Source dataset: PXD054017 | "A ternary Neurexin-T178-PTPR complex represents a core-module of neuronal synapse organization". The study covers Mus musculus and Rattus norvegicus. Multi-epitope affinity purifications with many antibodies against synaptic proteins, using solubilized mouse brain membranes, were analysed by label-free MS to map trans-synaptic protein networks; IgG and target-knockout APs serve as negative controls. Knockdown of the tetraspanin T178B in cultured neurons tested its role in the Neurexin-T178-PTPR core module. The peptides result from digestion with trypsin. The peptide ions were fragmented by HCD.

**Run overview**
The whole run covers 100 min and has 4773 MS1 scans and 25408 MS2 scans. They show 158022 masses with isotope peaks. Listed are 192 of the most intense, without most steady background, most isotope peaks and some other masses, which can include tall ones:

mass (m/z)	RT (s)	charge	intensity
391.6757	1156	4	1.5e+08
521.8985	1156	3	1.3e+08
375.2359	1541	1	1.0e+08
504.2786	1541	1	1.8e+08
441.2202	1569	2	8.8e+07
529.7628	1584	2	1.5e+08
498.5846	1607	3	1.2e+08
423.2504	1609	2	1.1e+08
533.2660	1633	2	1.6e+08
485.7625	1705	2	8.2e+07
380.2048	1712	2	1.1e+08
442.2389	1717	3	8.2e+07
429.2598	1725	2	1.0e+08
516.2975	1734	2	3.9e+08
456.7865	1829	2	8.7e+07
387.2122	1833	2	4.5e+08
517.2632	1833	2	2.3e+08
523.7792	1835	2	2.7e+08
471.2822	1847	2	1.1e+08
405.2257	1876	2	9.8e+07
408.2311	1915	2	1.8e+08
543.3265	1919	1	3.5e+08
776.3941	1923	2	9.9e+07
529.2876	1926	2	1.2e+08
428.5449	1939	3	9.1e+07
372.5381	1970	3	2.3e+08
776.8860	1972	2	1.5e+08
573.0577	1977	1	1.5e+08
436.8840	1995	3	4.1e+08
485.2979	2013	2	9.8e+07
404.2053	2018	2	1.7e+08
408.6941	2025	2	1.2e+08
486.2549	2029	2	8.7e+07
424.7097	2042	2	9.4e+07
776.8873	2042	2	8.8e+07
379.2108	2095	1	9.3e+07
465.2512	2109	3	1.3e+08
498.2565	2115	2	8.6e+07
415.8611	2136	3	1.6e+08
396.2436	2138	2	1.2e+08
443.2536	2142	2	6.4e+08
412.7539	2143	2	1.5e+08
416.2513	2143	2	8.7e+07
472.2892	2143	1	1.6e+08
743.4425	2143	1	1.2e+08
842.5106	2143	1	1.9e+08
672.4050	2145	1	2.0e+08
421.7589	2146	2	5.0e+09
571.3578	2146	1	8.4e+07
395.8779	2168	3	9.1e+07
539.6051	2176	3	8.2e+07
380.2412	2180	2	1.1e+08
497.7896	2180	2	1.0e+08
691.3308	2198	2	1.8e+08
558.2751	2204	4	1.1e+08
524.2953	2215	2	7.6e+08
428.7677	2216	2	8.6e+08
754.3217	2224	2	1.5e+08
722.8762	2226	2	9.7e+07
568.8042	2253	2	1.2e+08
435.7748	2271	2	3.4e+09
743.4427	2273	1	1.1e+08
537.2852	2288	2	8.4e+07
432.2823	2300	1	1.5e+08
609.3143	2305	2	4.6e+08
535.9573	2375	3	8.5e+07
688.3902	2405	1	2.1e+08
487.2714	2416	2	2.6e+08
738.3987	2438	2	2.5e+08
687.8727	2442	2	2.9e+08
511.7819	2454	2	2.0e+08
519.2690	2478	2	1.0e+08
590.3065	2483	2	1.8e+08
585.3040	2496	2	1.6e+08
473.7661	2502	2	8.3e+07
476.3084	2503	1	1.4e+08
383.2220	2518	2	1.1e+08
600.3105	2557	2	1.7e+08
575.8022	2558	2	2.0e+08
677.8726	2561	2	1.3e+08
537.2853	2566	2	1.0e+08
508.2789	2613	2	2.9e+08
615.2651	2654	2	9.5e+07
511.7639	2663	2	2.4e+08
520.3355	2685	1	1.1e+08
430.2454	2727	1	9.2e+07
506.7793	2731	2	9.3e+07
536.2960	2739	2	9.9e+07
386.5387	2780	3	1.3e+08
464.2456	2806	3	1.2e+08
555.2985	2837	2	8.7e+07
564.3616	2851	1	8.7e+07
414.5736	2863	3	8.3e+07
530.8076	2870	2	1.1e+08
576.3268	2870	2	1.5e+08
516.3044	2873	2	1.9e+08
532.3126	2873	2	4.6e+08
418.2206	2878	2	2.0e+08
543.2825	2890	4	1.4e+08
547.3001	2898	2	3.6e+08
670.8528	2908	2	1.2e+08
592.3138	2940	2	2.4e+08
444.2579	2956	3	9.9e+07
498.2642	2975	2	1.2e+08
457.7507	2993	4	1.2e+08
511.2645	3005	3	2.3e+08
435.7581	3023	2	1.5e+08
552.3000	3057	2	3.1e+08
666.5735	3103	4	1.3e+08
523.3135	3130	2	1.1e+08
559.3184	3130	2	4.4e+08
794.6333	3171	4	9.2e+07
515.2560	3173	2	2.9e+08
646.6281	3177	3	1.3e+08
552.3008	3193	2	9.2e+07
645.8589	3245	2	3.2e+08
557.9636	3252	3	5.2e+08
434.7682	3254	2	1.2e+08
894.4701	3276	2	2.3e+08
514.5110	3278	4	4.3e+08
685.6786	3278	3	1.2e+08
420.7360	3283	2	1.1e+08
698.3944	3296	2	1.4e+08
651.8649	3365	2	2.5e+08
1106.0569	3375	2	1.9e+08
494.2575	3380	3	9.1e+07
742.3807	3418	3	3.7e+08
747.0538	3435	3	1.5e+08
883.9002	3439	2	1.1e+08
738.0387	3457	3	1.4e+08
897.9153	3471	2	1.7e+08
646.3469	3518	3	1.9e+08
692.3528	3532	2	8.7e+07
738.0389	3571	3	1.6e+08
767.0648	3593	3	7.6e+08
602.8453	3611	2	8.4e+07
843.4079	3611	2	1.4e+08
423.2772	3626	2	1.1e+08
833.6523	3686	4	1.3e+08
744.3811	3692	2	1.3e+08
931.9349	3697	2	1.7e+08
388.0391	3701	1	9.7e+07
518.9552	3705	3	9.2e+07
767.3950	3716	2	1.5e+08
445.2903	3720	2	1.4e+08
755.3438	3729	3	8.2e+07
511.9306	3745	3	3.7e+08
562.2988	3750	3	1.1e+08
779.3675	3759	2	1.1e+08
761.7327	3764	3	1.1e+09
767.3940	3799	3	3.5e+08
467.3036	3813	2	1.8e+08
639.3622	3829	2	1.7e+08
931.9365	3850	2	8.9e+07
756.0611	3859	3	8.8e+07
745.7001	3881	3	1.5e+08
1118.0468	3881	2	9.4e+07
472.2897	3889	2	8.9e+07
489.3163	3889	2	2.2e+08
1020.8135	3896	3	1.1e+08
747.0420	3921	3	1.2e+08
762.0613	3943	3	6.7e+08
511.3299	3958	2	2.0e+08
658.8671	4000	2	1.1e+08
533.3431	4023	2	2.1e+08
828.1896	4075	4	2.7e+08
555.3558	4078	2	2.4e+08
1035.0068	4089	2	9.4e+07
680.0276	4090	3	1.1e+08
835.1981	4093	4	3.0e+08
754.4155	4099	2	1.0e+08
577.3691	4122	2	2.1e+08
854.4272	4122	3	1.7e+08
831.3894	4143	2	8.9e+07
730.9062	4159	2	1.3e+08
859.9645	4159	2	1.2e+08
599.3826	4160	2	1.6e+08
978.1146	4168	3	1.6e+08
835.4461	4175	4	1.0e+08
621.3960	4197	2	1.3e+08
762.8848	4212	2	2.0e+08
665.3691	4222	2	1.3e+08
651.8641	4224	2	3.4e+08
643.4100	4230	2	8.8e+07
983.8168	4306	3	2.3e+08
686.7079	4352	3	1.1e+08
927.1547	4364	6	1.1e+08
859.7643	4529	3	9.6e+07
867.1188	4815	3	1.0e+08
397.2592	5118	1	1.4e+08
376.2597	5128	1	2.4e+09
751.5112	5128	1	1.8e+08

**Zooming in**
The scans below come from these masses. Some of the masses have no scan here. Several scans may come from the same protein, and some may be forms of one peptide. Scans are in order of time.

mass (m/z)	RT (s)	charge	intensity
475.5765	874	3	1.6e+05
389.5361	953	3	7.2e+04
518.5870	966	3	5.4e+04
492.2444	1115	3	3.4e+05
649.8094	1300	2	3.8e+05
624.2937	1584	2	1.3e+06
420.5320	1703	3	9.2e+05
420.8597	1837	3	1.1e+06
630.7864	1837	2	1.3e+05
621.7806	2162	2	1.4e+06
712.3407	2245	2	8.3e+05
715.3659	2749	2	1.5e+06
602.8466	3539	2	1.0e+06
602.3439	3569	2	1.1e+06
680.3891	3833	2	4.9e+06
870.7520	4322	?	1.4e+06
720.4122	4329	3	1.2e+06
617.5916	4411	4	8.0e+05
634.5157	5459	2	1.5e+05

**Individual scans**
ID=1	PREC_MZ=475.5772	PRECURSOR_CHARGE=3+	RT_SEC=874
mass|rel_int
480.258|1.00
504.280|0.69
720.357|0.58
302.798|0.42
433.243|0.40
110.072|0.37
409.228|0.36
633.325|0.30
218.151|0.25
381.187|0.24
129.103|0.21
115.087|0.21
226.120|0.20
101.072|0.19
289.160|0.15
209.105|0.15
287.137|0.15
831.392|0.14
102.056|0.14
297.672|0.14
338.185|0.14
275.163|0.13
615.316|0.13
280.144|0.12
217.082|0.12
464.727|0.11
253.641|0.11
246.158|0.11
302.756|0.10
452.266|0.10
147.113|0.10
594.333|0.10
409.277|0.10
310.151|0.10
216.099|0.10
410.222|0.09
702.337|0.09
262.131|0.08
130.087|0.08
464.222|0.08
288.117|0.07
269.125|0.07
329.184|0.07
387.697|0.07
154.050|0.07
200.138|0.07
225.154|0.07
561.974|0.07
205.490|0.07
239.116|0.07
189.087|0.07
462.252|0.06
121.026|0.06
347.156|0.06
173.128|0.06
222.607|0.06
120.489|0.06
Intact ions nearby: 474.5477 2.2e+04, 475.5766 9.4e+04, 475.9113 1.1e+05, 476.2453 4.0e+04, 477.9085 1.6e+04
Matches: {"VTHAAPQSEASQAK": "almost certain, 99%"}
Protein: Neuron navigator 3 (Nav3, A0A8I6ANV3, Rattus norvegicus)
Annotation:
480.258 b5
504.280 y5
720.357 y7
433.243 y4
110.072 imm(H)
633.325 y6
218.151 y2
129.103 y1-H2O
226.120 internal PQ
101.072 imm(Q)
289.160 b6²⁺
209.105 internal HA
287.137 internal ASQ
831.392 y8-NH3
102.056 imm(E)
338.185 b3
615.316 y6-H2O
280.144 internal HAA
217.082 internal SE
464.727 y9-NH3²⁺
452.266 a5
147.113 y1
310.151 internal THA
216.099 internal QS
130.087 y1-NH3
269.125 internal ASQ-H2O
329.184 y3-NH3
387.697 b8-H2O²⁺
239.116 internal TH
189.087 internal SE-CO
462.252 b5-H2O
173.128 a2

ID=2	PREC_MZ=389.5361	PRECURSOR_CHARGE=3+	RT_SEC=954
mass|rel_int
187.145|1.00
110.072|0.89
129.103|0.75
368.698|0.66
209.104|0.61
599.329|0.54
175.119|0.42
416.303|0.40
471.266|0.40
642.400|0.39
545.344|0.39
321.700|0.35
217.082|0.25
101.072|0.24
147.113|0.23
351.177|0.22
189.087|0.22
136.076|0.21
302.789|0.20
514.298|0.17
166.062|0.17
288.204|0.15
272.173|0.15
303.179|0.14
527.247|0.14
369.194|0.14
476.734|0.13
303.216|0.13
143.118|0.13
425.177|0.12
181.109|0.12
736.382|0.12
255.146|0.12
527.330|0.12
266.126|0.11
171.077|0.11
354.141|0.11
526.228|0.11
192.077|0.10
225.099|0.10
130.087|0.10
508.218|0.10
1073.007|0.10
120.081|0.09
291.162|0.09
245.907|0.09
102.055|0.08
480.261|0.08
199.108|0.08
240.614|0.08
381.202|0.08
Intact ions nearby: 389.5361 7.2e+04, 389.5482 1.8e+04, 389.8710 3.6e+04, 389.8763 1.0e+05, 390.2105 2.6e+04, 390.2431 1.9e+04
Matches: {"TLSEHQAQPR": "almost certain, 99%"}
Protein: Fibrinogen C domain containing 1 (Fibcd1, D4ADA1, Rattus norvegicus)
Annotation:
187.145 a2
110.072 imm(H)
368.698 y6²⁺
599.329 y5
175.119 y1
471.266 y4
101.072 imm(Q)
272.173 y2
476.734 y8²⁺
736.382 y6
255.146 y2-NH3
354.141 internal SEH
102.055 imm(E)

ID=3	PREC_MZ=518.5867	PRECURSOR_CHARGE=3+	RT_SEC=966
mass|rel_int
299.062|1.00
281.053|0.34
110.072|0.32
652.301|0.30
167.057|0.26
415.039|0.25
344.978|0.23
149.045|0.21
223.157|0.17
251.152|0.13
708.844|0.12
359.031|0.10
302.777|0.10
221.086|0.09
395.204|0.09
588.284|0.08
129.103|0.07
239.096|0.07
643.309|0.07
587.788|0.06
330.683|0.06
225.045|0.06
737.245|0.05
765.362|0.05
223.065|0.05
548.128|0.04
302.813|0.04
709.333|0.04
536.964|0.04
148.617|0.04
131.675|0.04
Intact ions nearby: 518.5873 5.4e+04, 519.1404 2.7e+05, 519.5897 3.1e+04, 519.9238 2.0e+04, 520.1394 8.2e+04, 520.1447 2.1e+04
Matches: {"HLEAQADEGGAGSRR": "highly likely, 90%"}
Protein: Anoctamin-8 (Ano8, Q6PB70, Mus musculus)
Annotation:
110.072 imm(H)
652.301 y13²⁺
223.157 a2
251.152 b2
708.844 y14²⁺
395.204 y8²⁺
588.284 y12²⁺ M+1
643.309 y13-H2O²⁺
587.788 y12²⁺
330.683 y7²⁺
765.362 b7

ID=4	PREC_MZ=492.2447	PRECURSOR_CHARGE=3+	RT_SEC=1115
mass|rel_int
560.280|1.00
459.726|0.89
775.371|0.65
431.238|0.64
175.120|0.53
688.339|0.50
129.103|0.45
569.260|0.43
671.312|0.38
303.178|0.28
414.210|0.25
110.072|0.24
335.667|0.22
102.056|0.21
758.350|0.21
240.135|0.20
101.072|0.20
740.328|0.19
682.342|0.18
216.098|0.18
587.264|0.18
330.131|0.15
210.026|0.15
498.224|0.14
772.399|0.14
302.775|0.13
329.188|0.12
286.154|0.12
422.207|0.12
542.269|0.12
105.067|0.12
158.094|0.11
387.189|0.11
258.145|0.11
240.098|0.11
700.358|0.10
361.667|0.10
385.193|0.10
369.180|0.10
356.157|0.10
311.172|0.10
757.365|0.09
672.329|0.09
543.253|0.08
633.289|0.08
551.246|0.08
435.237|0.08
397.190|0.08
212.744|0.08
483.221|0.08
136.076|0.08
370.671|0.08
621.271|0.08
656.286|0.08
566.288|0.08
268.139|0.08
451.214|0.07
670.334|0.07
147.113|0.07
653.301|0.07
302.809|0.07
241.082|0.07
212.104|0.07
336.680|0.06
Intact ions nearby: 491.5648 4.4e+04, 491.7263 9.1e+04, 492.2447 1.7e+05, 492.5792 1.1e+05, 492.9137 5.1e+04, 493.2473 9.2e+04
Matches: {"EKEEALSQEQQR": "almost certain, 99%"}
Protein: Huntingtin-interacting protein 1-related protein (Hip1r, Q99PW9, Rattus norvegicus)
Annotation:
560.280 y4
775.371 y6
431.238 y3
175.120 y1
688.339 y5
569.260 b5-H2O
671.312 y5-NH3
303.178 y2
414.210 y3-NH3
335.667 y5-H2O²⁺
102.056 a1
758.350 y6-NH3
240.135 b2-H2O
101.072 imm(Q)
682.342 b6-H2O
216.098 internal SQ
587.264 b5
330.131 internal EEA
498.224 b4-H2O
286.154 y2-NH3
542.269 y4-H2O
158.094 y1-NH3
387.189 b3
258.145 b2
700.358 b6
385.193 b7-H2O²⁺
369.180 b3-H2O
757.365 y6-H2O
543.253 y4-NH3
670.334 y5-H2O

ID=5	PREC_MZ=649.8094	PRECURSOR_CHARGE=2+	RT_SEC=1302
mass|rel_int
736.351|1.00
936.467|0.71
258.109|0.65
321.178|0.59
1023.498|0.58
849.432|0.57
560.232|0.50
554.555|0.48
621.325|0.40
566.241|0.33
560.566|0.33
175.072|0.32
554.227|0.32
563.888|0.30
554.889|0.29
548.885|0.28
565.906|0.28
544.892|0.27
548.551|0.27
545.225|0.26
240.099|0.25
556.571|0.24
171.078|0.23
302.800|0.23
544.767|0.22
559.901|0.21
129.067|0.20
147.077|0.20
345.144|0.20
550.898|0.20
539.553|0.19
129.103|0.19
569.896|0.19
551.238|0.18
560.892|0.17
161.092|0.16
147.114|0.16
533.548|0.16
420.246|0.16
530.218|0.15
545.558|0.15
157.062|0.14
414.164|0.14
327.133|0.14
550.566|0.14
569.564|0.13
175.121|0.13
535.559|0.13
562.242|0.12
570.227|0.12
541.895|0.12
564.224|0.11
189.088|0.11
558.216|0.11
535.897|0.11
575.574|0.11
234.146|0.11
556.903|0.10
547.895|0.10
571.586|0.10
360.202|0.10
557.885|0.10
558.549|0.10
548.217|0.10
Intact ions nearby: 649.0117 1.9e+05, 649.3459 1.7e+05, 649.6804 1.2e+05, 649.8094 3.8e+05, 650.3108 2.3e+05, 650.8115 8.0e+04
Matches: {"SSTSSIDSNVSSK": "almost certain, 99%"}
Protein: Neuron navigator 3 (Nav3, A0A8I6ANV3, Rattus norvegicus)
Annotation:
736.351 y7
936.467 y9
258.109 b3-H2O
321.178 y3
1023.498 y10
849.432 y8
621.325 y6
175.072 b2
147.077 a2
345.144 b4-H2O
129.103 y1-H2O
147.114 y1
420.246 y4
157.062 b2-H2O
234.146 y2

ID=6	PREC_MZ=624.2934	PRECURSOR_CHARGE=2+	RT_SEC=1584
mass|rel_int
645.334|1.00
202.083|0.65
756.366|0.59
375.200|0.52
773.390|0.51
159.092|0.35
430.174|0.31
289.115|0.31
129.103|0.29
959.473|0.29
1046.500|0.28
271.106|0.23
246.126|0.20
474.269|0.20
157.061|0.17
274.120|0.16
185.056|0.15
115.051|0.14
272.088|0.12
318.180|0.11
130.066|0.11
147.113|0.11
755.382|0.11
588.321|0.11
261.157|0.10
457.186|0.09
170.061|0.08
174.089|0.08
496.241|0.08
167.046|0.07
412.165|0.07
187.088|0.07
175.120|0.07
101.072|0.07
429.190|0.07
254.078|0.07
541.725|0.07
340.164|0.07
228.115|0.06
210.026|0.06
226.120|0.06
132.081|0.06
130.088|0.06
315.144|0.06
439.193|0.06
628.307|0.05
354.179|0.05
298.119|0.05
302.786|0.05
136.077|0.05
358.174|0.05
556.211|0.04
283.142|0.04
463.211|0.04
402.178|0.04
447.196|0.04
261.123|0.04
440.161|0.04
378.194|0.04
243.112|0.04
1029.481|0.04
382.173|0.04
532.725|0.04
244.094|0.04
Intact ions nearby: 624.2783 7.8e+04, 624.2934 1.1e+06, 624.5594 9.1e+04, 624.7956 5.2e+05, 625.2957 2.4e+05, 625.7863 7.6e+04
Matches: {"SNSWQGNVGGNK": "almost certain, 99%"}
Protein: ADAM metallopeptidase domain 22 (Adam22, A0A8I5Y6E8, Rattus norvegicus)
Annotation:
645.334 y7
202.083 b2
756.366 y8-NH3
375.200 y4
773.390 y8
159.092 imm(W)
289.115 b3
129.103 y1-H2O
959.473 y9
1046.500 y10
271.106 b3-H2O
246.126 internal SW-CO
474.269 y5
274.120 internal SW
185.056 b2-NH3
115.051 internal GG
272.088 b3-NH3
318.180 y3
147.113 y1
261.157 y2
457.186 b4-H2O
174.089 a2
101.072 imm(Q)
130.088 y1-NH3
315.144 internal WQ
628.307 y7-NH3
358.174 y4-NH3
402.178 internal SWQ
261.123 a3
1029.481 y10-NH3

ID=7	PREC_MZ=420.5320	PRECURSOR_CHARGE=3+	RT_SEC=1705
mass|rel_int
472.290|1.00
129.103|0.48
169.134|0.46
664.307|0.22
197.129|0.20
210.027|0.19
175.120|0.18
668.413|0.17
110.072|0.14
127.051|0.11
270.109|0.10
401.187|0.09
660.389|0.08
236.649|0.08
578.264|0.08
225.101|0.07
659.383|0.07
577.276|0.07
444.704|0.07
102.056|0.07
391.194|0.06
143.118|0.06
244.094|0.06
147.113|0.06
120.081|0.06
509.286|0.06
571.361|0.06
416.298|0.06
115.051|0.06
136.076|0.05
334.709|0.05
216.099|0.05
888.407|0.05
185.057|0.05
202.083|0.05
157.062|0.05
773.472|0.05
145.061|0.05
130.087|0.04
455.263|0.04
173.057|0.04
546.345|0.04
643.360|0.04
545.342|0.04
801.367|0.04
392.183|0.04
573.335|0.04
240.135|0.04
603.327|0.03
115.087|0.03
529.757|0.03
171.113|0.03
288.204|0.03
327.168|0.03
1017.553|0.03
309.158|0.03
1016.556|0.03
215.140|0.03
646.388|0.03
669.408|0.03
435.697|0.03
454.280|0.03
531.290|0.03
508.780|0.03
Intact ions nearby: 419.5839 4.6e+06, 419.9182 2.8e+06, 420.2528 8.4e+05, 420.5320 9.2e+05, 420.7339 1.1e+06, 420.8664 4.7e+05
Matches: {"SNGLSHSWSER": "almost certain, 99%"}
Protein: ADAM metallopeptidase domain 22 (Adam22, A0A8I5Y6E8, Rattus norvegicus)
Annotation:
664.307 y5
175.120 y1
110.072 imm(H)
401.187 y6²⁺
577.276 y4
444.704 y7²⁺
102.056 imm(E)
391.194 y3
888.407 y7
185.057 b2-NH3
202.083 b2
801.367 y6
392.183 y6-H2O²⁺
529.757 y9²⁺
435.697 y7-H2O²⁺
Another precursor seems to contribute: GDPVPTVR (2+), giving b2 173.057, b3 270.109, y4 472.290, y5 571.361, y6 668.413

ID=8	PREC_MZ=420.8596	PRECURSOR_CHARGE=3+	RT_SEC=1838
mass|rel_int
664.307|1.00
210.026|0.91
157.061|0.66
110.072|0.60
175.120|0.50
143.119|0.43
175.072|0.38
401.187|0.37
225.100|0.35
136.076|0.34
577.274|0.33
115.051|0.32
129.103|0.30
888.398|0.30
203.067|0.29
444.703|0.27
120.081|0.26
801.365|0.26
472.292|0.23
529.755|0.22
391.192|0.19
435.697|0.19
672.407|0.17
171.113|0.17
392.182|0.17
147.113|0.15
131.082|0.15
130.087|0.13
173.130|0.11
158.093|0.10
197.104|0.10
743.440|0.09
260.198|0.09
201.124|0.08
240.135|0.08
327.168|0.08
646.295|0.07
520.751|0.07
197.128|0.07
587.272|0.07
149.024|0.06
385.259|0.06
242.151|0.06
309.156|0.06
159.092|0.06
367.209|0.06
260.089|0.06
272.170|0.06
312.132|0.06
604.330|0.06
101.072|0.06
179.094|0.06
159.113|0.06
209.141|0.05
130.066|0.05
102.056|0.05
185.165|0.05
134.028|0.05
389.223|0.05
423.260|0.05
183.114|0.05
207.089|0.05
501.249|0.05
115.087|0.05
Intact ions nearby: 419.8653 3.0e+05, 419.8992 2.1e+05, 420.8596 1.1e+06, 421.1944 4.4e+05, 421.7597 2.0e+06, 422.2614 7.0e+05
Relative to scan 7, this peptide measures about 0.98 Da heavier. The peaks in common include scan 7's y3, y4, y5, y6, y6²⁺, y7, y7²⁺ and y9²⁺. Moved by the same mass: scan 7's b2 to 203.067.
Matches: {"SN(+0.98)GLSHSWSER": "almost certain, 99%"}
Protein: ADAM metallopeptidase domain 22 (Adam22, A0A8I5Y6E8, Rattus norvegicus)
Annotation:
664.307 y5
110.072 imm(H)
175.120 y1
143.119 internal GL-CO
175.072 a2
401.187 y6²⁺
225.100 internal SH
577.274 y4
888.398 y7
203.067 b2
444.703 y7²⁺
801.365 y6
529.755 y9²⁺
391.192 y3
435.697 b8²⁺
171.113 internal GL
392.182 y6-H2O²⁺
173.130 internal LS-CO
158.093 y1-NH3
197.104 internal SH-CO
201.124 internal LS
646.295 y5-H2O
520.751 y9-H2O²⁺
587.272 y10²⁺
159.092 imm(W)
260.089 b3
312.132 internal SHS
102.056 imm(E)
183.114 internal LS-H2O
207.089 internal SH-H2O
501.249 y8²⁺

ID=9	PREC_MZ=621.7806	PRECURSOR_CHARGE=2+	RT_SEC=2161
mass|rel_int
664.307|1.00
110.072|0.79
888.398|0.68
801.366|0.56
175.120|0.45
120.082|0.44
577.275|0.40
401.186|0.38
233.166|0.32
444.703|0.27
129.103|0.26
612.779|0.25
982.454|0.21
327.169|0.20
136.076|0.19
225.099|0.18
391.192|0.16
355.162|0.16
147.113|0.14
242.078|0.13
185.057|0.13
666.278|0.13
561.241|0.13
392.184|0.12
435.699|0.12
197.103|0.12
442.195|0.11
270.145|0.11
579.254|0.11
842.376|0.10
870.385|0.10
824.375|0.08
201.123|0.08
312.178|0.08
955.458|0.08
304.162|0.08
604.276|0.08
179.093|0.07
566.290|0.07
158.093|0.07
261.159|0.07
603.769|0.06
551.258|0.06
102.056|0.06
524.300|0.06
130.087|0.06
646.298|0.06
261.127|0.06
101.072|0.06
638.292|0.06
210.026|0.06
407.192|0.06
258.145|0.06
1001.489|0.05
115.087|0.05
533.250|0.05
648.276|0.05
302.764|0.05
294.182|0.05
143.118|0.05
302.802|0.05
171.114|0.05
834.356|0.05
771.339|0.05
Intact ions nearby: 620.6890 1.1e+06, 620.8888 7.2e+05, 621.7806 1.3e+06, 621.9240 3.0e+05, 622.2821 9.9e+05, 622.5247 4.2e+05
Against scan 7, the neutral mass is about 17.03 Da lighter. The peaks in common include that scan's y1, y3, y4, y5, y6, y6²⁺, y7 and y7²⁺. Shifted by that mass: scan 7's b2 to 185.057.
Matches: {"SN(-17.03)GLSHSWSER": "more likely than not, 75%", "something unlisted": "less likely, 25%"}
Protein: ADAM metallopeptidase domain 22 (Adam22, A0A8I5Y6E8, Rattus norvegicus), if the peptide is right
Annotation:
664.307 y5
110.072 imm(H)
888.398 y7
801.366 y6
175.120 y1
577.275 y4
401.186 y6²⁺
444.703 y7²⁺
612.779 precursor-H2O²⁺
327.169 a4
225.099 internal SH
391.192 y3
355.162 b4
242.078 b3
185.057 b2
561.241 b6-H2O
392.184 y6-H2O²⁺
435.699 y7-H2O²⁺
197.103 internal SH-CO
442.195 b5
579.254 b6
870.385 y7-H2O
201.123 internal LS
304.162 y2
158.093 y1-NH3
551.258 a6
102.056 imm(E)
646.298 y5-H2O
258.145 internal GLS
1001.489 y8
648.276 b7-H2O
143.118 internal GL-CO
171.114 internal GL
834.356 b8-H2O

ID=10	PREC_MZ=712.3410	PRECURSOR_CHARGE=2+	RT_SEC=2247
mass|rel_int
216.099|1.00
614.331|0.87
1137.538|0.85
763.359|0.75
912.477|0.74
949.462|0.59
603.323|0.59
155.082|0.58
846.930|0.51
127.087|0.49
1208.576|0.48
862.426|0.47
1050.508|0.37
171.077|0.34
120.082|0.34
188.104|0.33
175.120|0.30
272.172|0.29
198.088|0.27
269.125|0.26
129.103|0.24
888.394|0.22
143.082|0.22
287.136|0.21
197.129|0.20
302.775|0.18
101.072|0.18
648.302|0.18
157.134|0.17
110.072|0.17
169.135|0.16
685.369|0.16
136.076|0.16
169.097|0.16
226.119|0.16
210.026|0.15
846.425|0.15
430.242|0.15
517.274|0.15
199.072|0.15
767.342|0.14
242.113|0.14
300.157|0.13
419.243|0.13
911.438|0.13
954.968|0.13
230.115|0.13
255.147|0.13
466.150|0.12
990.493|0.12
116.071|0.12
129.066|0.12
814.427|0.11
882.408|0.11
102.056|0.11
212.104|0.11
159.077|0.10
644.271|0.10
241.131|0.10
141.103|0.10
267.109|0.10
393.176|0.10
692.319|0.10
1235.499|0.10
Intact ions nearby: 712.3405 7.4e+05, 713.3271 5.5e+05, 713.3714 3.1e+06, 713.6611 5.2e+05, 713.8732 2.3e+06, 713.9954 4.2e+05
Matches: {"NTASTSVC(+57.02)PSPFR": "almost certain, 98%"}
Protein: Receptor-type tyrosine-protein phosphatase R (Ptprr, O08617, Rattus norvegicus)
Annotation:
216.099 b2
1137.538 y10
763.359 y6
949.462 y8
603.323 y5
1208.576 y11
862.426 y7
1050.508 y9
120.082 imm(F)
188.104 a2
175.120 y1
198.088 b2-H2O
269.125 b3-H2O
287.136 b3
199.072 b2-NH3
419.243 y3
159.077 internal AS

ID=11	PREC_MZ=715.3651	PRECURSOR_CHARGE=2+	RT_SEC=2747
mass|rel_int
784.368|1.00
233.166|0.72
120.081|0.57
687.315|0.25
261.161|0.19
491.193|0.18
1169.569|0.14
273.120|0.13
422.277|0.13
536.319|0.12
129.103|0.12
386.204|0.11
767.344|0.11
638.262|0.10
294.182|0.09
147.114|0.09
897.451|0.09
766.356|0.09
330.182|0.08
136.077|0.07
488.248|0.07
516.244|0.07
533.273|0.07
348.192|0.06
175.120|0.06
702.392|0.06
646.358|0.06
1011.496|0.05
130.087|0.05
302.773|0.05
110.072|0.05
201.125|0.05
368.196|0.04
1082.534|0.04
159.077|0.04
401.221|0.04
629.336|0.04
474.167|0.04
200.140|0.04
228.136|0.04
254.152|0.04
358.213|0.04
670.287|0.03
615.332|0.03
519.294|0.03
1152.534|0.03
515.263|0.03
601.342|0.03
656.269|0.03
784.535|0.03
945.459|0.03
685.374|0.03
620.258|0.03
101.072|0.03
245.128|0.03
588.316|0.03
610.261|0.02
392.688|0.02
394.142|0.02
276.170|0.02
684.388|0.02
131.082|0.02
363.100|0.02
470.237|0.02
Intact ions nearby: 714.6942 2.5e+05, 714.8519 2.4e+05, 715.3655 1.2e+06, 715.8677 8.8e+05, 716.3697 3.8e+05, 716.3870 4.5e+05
Matches: {"SLFGQLPNPDADR": "less likely, 15%", "SLFGQLNPPDADR": "less likely, 15%", "something unlisted": "more likely than not, 70%"}
Two adjacent residues could be the other way round.
Annotation (best match):
784.368 y7
233.166 internal LF-CO
120.081 imm(F)
687.315 y6
261.161 internal LF
273.120 y2-NH3
767.344 y7-NH3
897.451 y8
766.356 y7-H2O
330.182 b3-H2O
516.244 b5-NH3
533.273 b5
348.192 b3
175.120 y1
646.358 b6
201.125 b2
1082.534 y10
629.336 b6-NH3
670.287 y6-NH3
515.263 b5-H2O
101.072 imm(Q)
392.688 y7²⁺

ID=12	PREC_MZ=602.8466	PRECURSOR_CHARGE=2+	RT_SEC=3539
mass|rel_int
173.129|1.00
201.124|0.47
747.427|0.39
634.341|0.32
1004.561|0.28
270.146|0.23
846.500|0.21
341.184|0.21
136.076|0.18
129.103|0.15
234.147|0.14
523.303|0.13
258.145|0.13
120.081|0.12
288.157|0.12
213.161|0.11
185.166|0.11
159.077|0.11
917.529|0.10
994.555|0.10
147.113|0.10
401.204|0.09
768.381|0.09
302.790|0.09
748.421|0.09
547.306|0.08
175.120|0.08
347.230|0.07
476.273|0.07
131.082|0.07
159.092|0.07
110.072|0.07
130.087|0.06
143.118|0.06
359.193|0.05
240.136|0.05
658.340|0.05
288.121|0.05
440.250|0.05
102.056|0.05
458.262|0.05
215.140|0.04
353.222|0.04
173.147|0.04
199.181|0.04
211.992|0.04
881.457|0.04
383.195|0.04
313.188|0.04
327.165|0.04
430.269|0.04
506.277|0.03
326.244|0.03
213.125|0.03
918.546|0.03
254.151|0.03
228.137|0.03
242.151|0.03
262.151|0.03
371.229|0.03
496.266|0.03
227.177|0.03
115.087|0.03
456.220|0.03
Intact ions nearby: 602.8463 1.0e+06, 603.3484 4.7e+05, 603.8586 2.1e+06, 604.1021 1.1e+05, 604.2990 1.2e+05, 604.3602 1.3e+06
Matches: {"SLSAVLSAELSK": "almost certain, 99%"}
Protein: Reticulon-4 (Rtn4, Q9JK11, Rattus norvegicus)
Annotation:
173.129 a2
201.124 b2
747.427 y7
634.341 y6
1004.561 y10
270.146 b3-H2O
846.500 y8
341.184 b4-H2O
129.103 y1-H2O
234.147 y2
258.145 internal SAV
288.157 b3
213.161 internal VL
185.166 internal VL-CO
159.077 internal SA
917.529 y9
147.113 y1
401.204 internal LSAE
547.306 y5
347.230 y3
476.273 y4
131.082 internal SA-CO
130.087 y1-NH3
359.193 b4
240.136 internal SAV-H2O
288.121 internal SAE
440.250 b5-H2O
102.056 imm(E)
458.262 b5
430.269 a5
371.229 internal LSAV

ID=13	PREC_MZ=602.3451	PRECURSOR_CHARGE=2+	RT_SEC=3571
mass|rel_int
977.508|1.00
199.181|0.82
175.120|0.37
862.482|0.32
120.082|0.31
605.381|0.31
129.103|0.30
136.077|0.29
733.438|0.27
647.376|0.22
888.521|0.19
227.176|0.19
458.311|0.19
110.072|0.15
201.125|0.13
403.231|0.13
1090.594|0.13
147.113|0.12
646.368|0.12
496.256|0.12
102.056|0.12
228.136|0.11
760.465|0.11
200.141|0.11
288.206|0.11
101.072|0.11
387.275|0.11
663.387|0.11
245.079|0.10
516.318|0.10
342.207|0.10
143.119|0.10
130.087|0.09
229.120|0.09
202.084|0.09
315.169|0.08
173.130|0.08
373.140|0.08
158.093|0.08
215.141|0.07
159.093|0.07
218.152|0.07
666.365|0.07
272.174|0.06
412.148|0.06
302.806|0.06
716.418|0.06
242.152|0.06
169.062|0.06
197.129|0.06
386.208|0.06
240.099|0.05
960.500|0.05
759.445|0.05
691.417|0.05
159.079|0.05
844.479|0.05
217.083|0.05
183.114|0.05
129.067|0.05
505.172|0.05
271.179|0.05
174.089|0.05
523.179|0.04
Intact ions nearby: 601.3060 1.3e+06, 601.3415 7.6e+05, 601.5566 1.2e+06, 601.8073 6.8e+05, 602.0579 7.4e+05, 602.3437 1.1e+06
Matches: {"LLDEQFAVLR": "almost certain, 99%"}
Protein: Huntingtin-interacting protein 1-related protein (Hip1r, Q99PW9, Rattus norvegicus)
Annotation:
977.508 y8
199.181 a2
175.120 y1
862.482 y7
120.082 imm(F)
605.381 y5
733.438 y6
227.176 b2
458.311 y4
201.125 internal LD-CO
1090.594 y9
102.056 imm(E)
288.206 y2
101.072 imm(Q)
387.275 y3
245.079 internal DE
342.207 b3
229.120 internal LD
373.140 internal DEQ
158.093 y1-NH3
716.418 y6-NH3
844.479 y7-H2O
217.083 internal DE-CO
271.179 y2-NH3

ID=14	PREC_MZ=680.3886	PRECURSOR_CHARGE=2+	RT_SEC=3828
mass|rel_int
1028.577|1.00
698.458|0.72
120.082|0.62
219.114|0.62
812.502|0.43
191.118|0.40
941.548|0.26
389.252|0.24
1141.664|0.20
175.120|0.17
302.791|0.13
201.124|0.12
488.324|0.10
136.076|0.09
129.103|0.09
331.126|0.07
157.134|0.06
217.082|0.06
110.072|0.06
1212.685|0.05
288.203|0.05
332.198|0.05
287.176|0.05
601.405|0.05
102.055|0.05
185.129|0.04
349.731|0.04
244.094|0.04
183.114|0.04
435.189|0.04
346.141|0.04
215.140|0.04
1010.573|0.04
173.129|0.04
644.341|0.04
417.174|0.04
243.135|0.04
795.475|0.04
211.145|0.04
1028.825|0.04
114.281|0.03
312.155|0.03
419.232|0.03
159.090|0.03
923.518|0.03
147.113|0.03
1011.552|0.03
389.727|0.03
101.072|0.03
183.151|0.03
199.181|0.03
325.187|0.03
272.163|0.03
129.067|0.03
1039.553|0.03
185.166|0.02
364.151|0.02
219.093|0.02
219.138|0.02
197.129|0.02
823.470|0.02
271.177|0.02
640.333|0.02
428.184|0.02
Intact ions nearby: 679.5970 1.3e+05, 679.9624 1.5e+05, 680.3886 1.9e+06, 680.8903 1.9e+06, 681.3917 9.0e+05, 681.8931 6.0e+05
Matches: {"FAISENPLVTLR": "almost certain, 99%"}
Protein: ADAM metallopeptidase domain 22 (Adam22, A0A8I5Y6E8, Rattus norvegicus)
Annotation:
1028.577 y9
698.458 y6
120.082 imm(F)
219.114 b2
812.502 y7
191.118 a2
941.548 y8
389.252 y3
1141.664 y10
175.120 y1
201.124 internal IS
488.324 y4
331.126 internal SEN
157.134 internal AI-CO
217.082 internal SE
288.203 y2
332.198 b3
601.405 y5
102.055 imm(E)
185.129 internal AI
349.731 y6²⁺
244.094 internal EN
183.114 internal IS-H2O
215.140 internal TL
1010.573 y9-H2O
173.129 internal IS-CO
795.475 y7-NH3
211.145 internal PL
419.232 b4
1011.552 y9-NH3
183.151 internal PL-CO
325.187 internal NPL
272.163 internal AIS
197.129 internal TL-H2O
271.177 y2-NH3

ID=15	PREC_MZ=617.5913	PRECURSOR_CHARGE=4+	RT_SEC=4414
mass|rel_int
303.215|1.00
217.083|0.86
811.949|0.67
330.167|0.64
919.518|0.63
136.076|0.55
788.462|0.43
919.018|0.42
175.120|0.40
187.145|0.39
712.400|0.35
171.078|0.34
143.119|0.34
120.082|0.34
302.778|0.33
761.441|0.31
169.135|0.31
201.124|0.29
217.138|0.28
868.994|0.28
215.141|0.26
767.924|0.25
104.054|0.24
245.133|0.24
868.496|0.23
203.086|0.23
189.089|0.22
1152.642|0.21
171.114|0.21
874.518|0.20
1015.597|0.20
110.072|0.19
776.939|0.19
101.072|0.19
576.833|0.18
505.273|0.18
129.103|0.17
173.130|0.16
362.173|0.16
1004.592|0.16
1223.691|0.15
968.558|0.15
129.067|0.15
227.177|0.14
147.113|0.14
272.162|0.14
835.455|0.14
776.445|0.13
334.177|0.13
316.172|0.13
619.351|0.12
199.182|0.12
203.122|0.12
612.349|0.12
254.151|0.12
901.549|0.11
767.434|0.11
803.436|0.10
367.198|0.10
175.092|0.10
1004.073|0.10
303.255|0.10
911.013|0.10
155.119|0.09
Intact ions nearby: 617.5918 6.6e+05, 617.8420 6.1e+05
Matches: {"TDLMAVTLAQSLAHNIGIISDKR": "almost certain, 99%"}
Protein: ADAM metallopeptidase domain 22 (Adam22, A0A8I5Y6E8, Rattus norvegicus)
Annotation:
303.215 y2
217.083 b2
811.949 y15²⁺
330.167 b3
919.518 y17²⁺ M+1
788.462 y7
919.018 y17²⁺
175.120 y1
187.145 internal TL-CO
712.400 y13²⁺
143.119 internal AV-CO
201.124 internal VT
217.138 internal LM-CO
868.994 y16²⁺ M+1
215.141 internal TL
767.924 y14-NH3²⁺
104.054 imm(M)
245.133 internal LM
868.496 y16²⁺
203.086 internal MA
189.089 a2
1152.642 y10
171.114 internal AV
1015.597 y9
110.072 imm(H)
776.939 y14²⁺ M+1
101.072 imm(Q)
576.833 y10²⁺
505.273 y4
173.130 internal VT-CO
1223.691 y11
968.558 y18²⁺
227.177 internal II
272.162 internal AVT
776.445 y14²⁺
316.172 internal LMA
199.182 internal II-CO
612.349 y11²⁺
254.151 internal AVT-H2O
901.549 y8
767.434 y14-H2O²⁺
803.436 y15-NH3²⁺
175.092 internal MA-CO
1004.073 y19²⁺

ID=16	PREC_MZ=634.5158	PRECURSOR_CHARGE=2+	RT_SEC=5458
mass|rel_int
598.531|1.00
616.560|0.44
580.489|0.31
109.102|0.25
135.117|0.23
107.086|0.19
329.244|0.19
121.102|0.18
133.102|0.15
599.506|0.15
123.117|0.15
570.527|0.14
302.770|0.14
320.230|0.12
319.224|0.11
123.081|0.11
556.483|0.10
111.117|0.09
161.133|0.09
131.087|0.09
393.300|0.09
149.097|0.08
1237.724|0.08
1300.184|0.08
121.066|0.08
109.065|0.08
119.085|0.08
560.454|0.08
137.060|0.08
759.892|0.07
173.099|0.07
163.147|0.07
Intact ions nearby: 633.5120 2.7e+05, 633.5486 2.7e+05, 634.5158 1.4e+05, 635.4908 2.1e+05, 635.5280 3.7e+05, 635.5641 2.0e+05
Matches: unknown

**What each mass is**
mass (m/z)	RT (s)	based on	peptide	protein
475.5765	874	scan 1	VTHAAPQSEASQAK	Nav3
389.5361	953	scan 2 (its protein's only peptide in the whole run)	TLSEHQAQPR	Fibcd1 (rests on one peptide)
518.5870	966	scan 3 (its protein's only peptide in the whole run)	HLEAQADEGGAGSRR	Ano8 (rests on one peptide)
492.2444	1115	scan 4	EKEEALSQEQQR	Hip1r
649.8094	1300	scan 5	SSTSSIDSNVSSK	Nav3
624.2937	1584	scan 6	SNSWQGNVGGNK	Adam22
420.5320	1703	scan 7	SNGLSHSWSER	Adam22
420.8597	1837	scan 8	SN(+0.98)GLSHSWSER	Adam22
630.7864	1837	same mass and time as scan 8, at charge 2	SN(+0.98)GLSHSWSER	Adam22
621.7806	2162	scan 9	SN(-17.03)GLSHSWSER (uncertain)	Adam22, if the peptide is right
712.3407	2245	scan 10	NTASTSVC(+57.02)PSPFR	Ptprr
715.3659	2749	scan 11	SLFGQLPNPDADR (only a guess)	-
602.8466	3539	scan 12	SLSAVLSAELSK	Rtn4
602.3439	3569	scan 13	LLDEQFAVLR	Hip1r
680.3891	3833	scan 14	FAISENPLVTLR	Adam22
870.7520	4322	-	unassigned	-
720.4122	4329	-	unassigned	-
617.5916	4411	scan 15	TDLMAVTLAQSLAHNIGIISDKR	Adam22
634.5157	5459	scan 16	unassigned	-

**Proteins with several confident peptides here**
- Scans 1 and 5: 2 peptides of Neuron navigator 3 (Nav3, A0A8I6ANV3, Rattus norvegicus). These scans cover residues 203-216 and 1157-1169 of its 2363 residues.
- Scans 4 and 13: 2 peptides of Huntingtin-interacting protein 1-related protein (Hip1r, Q99PW9, Rattus norvegicus). These scans cover residues 591-602 and 627-636 of its 1079 residues.
- Scans 6, 7, 8, 14 and 15: 4 peptides of ADAM metallopeptidase domain 22 (Adam22, A0A8I5Y6E8, Rattus norvegicus). These scans cover residues 296-307, 360-382, 830-840 and 858-869 of its 967 residues. Scan 9 may belong here too.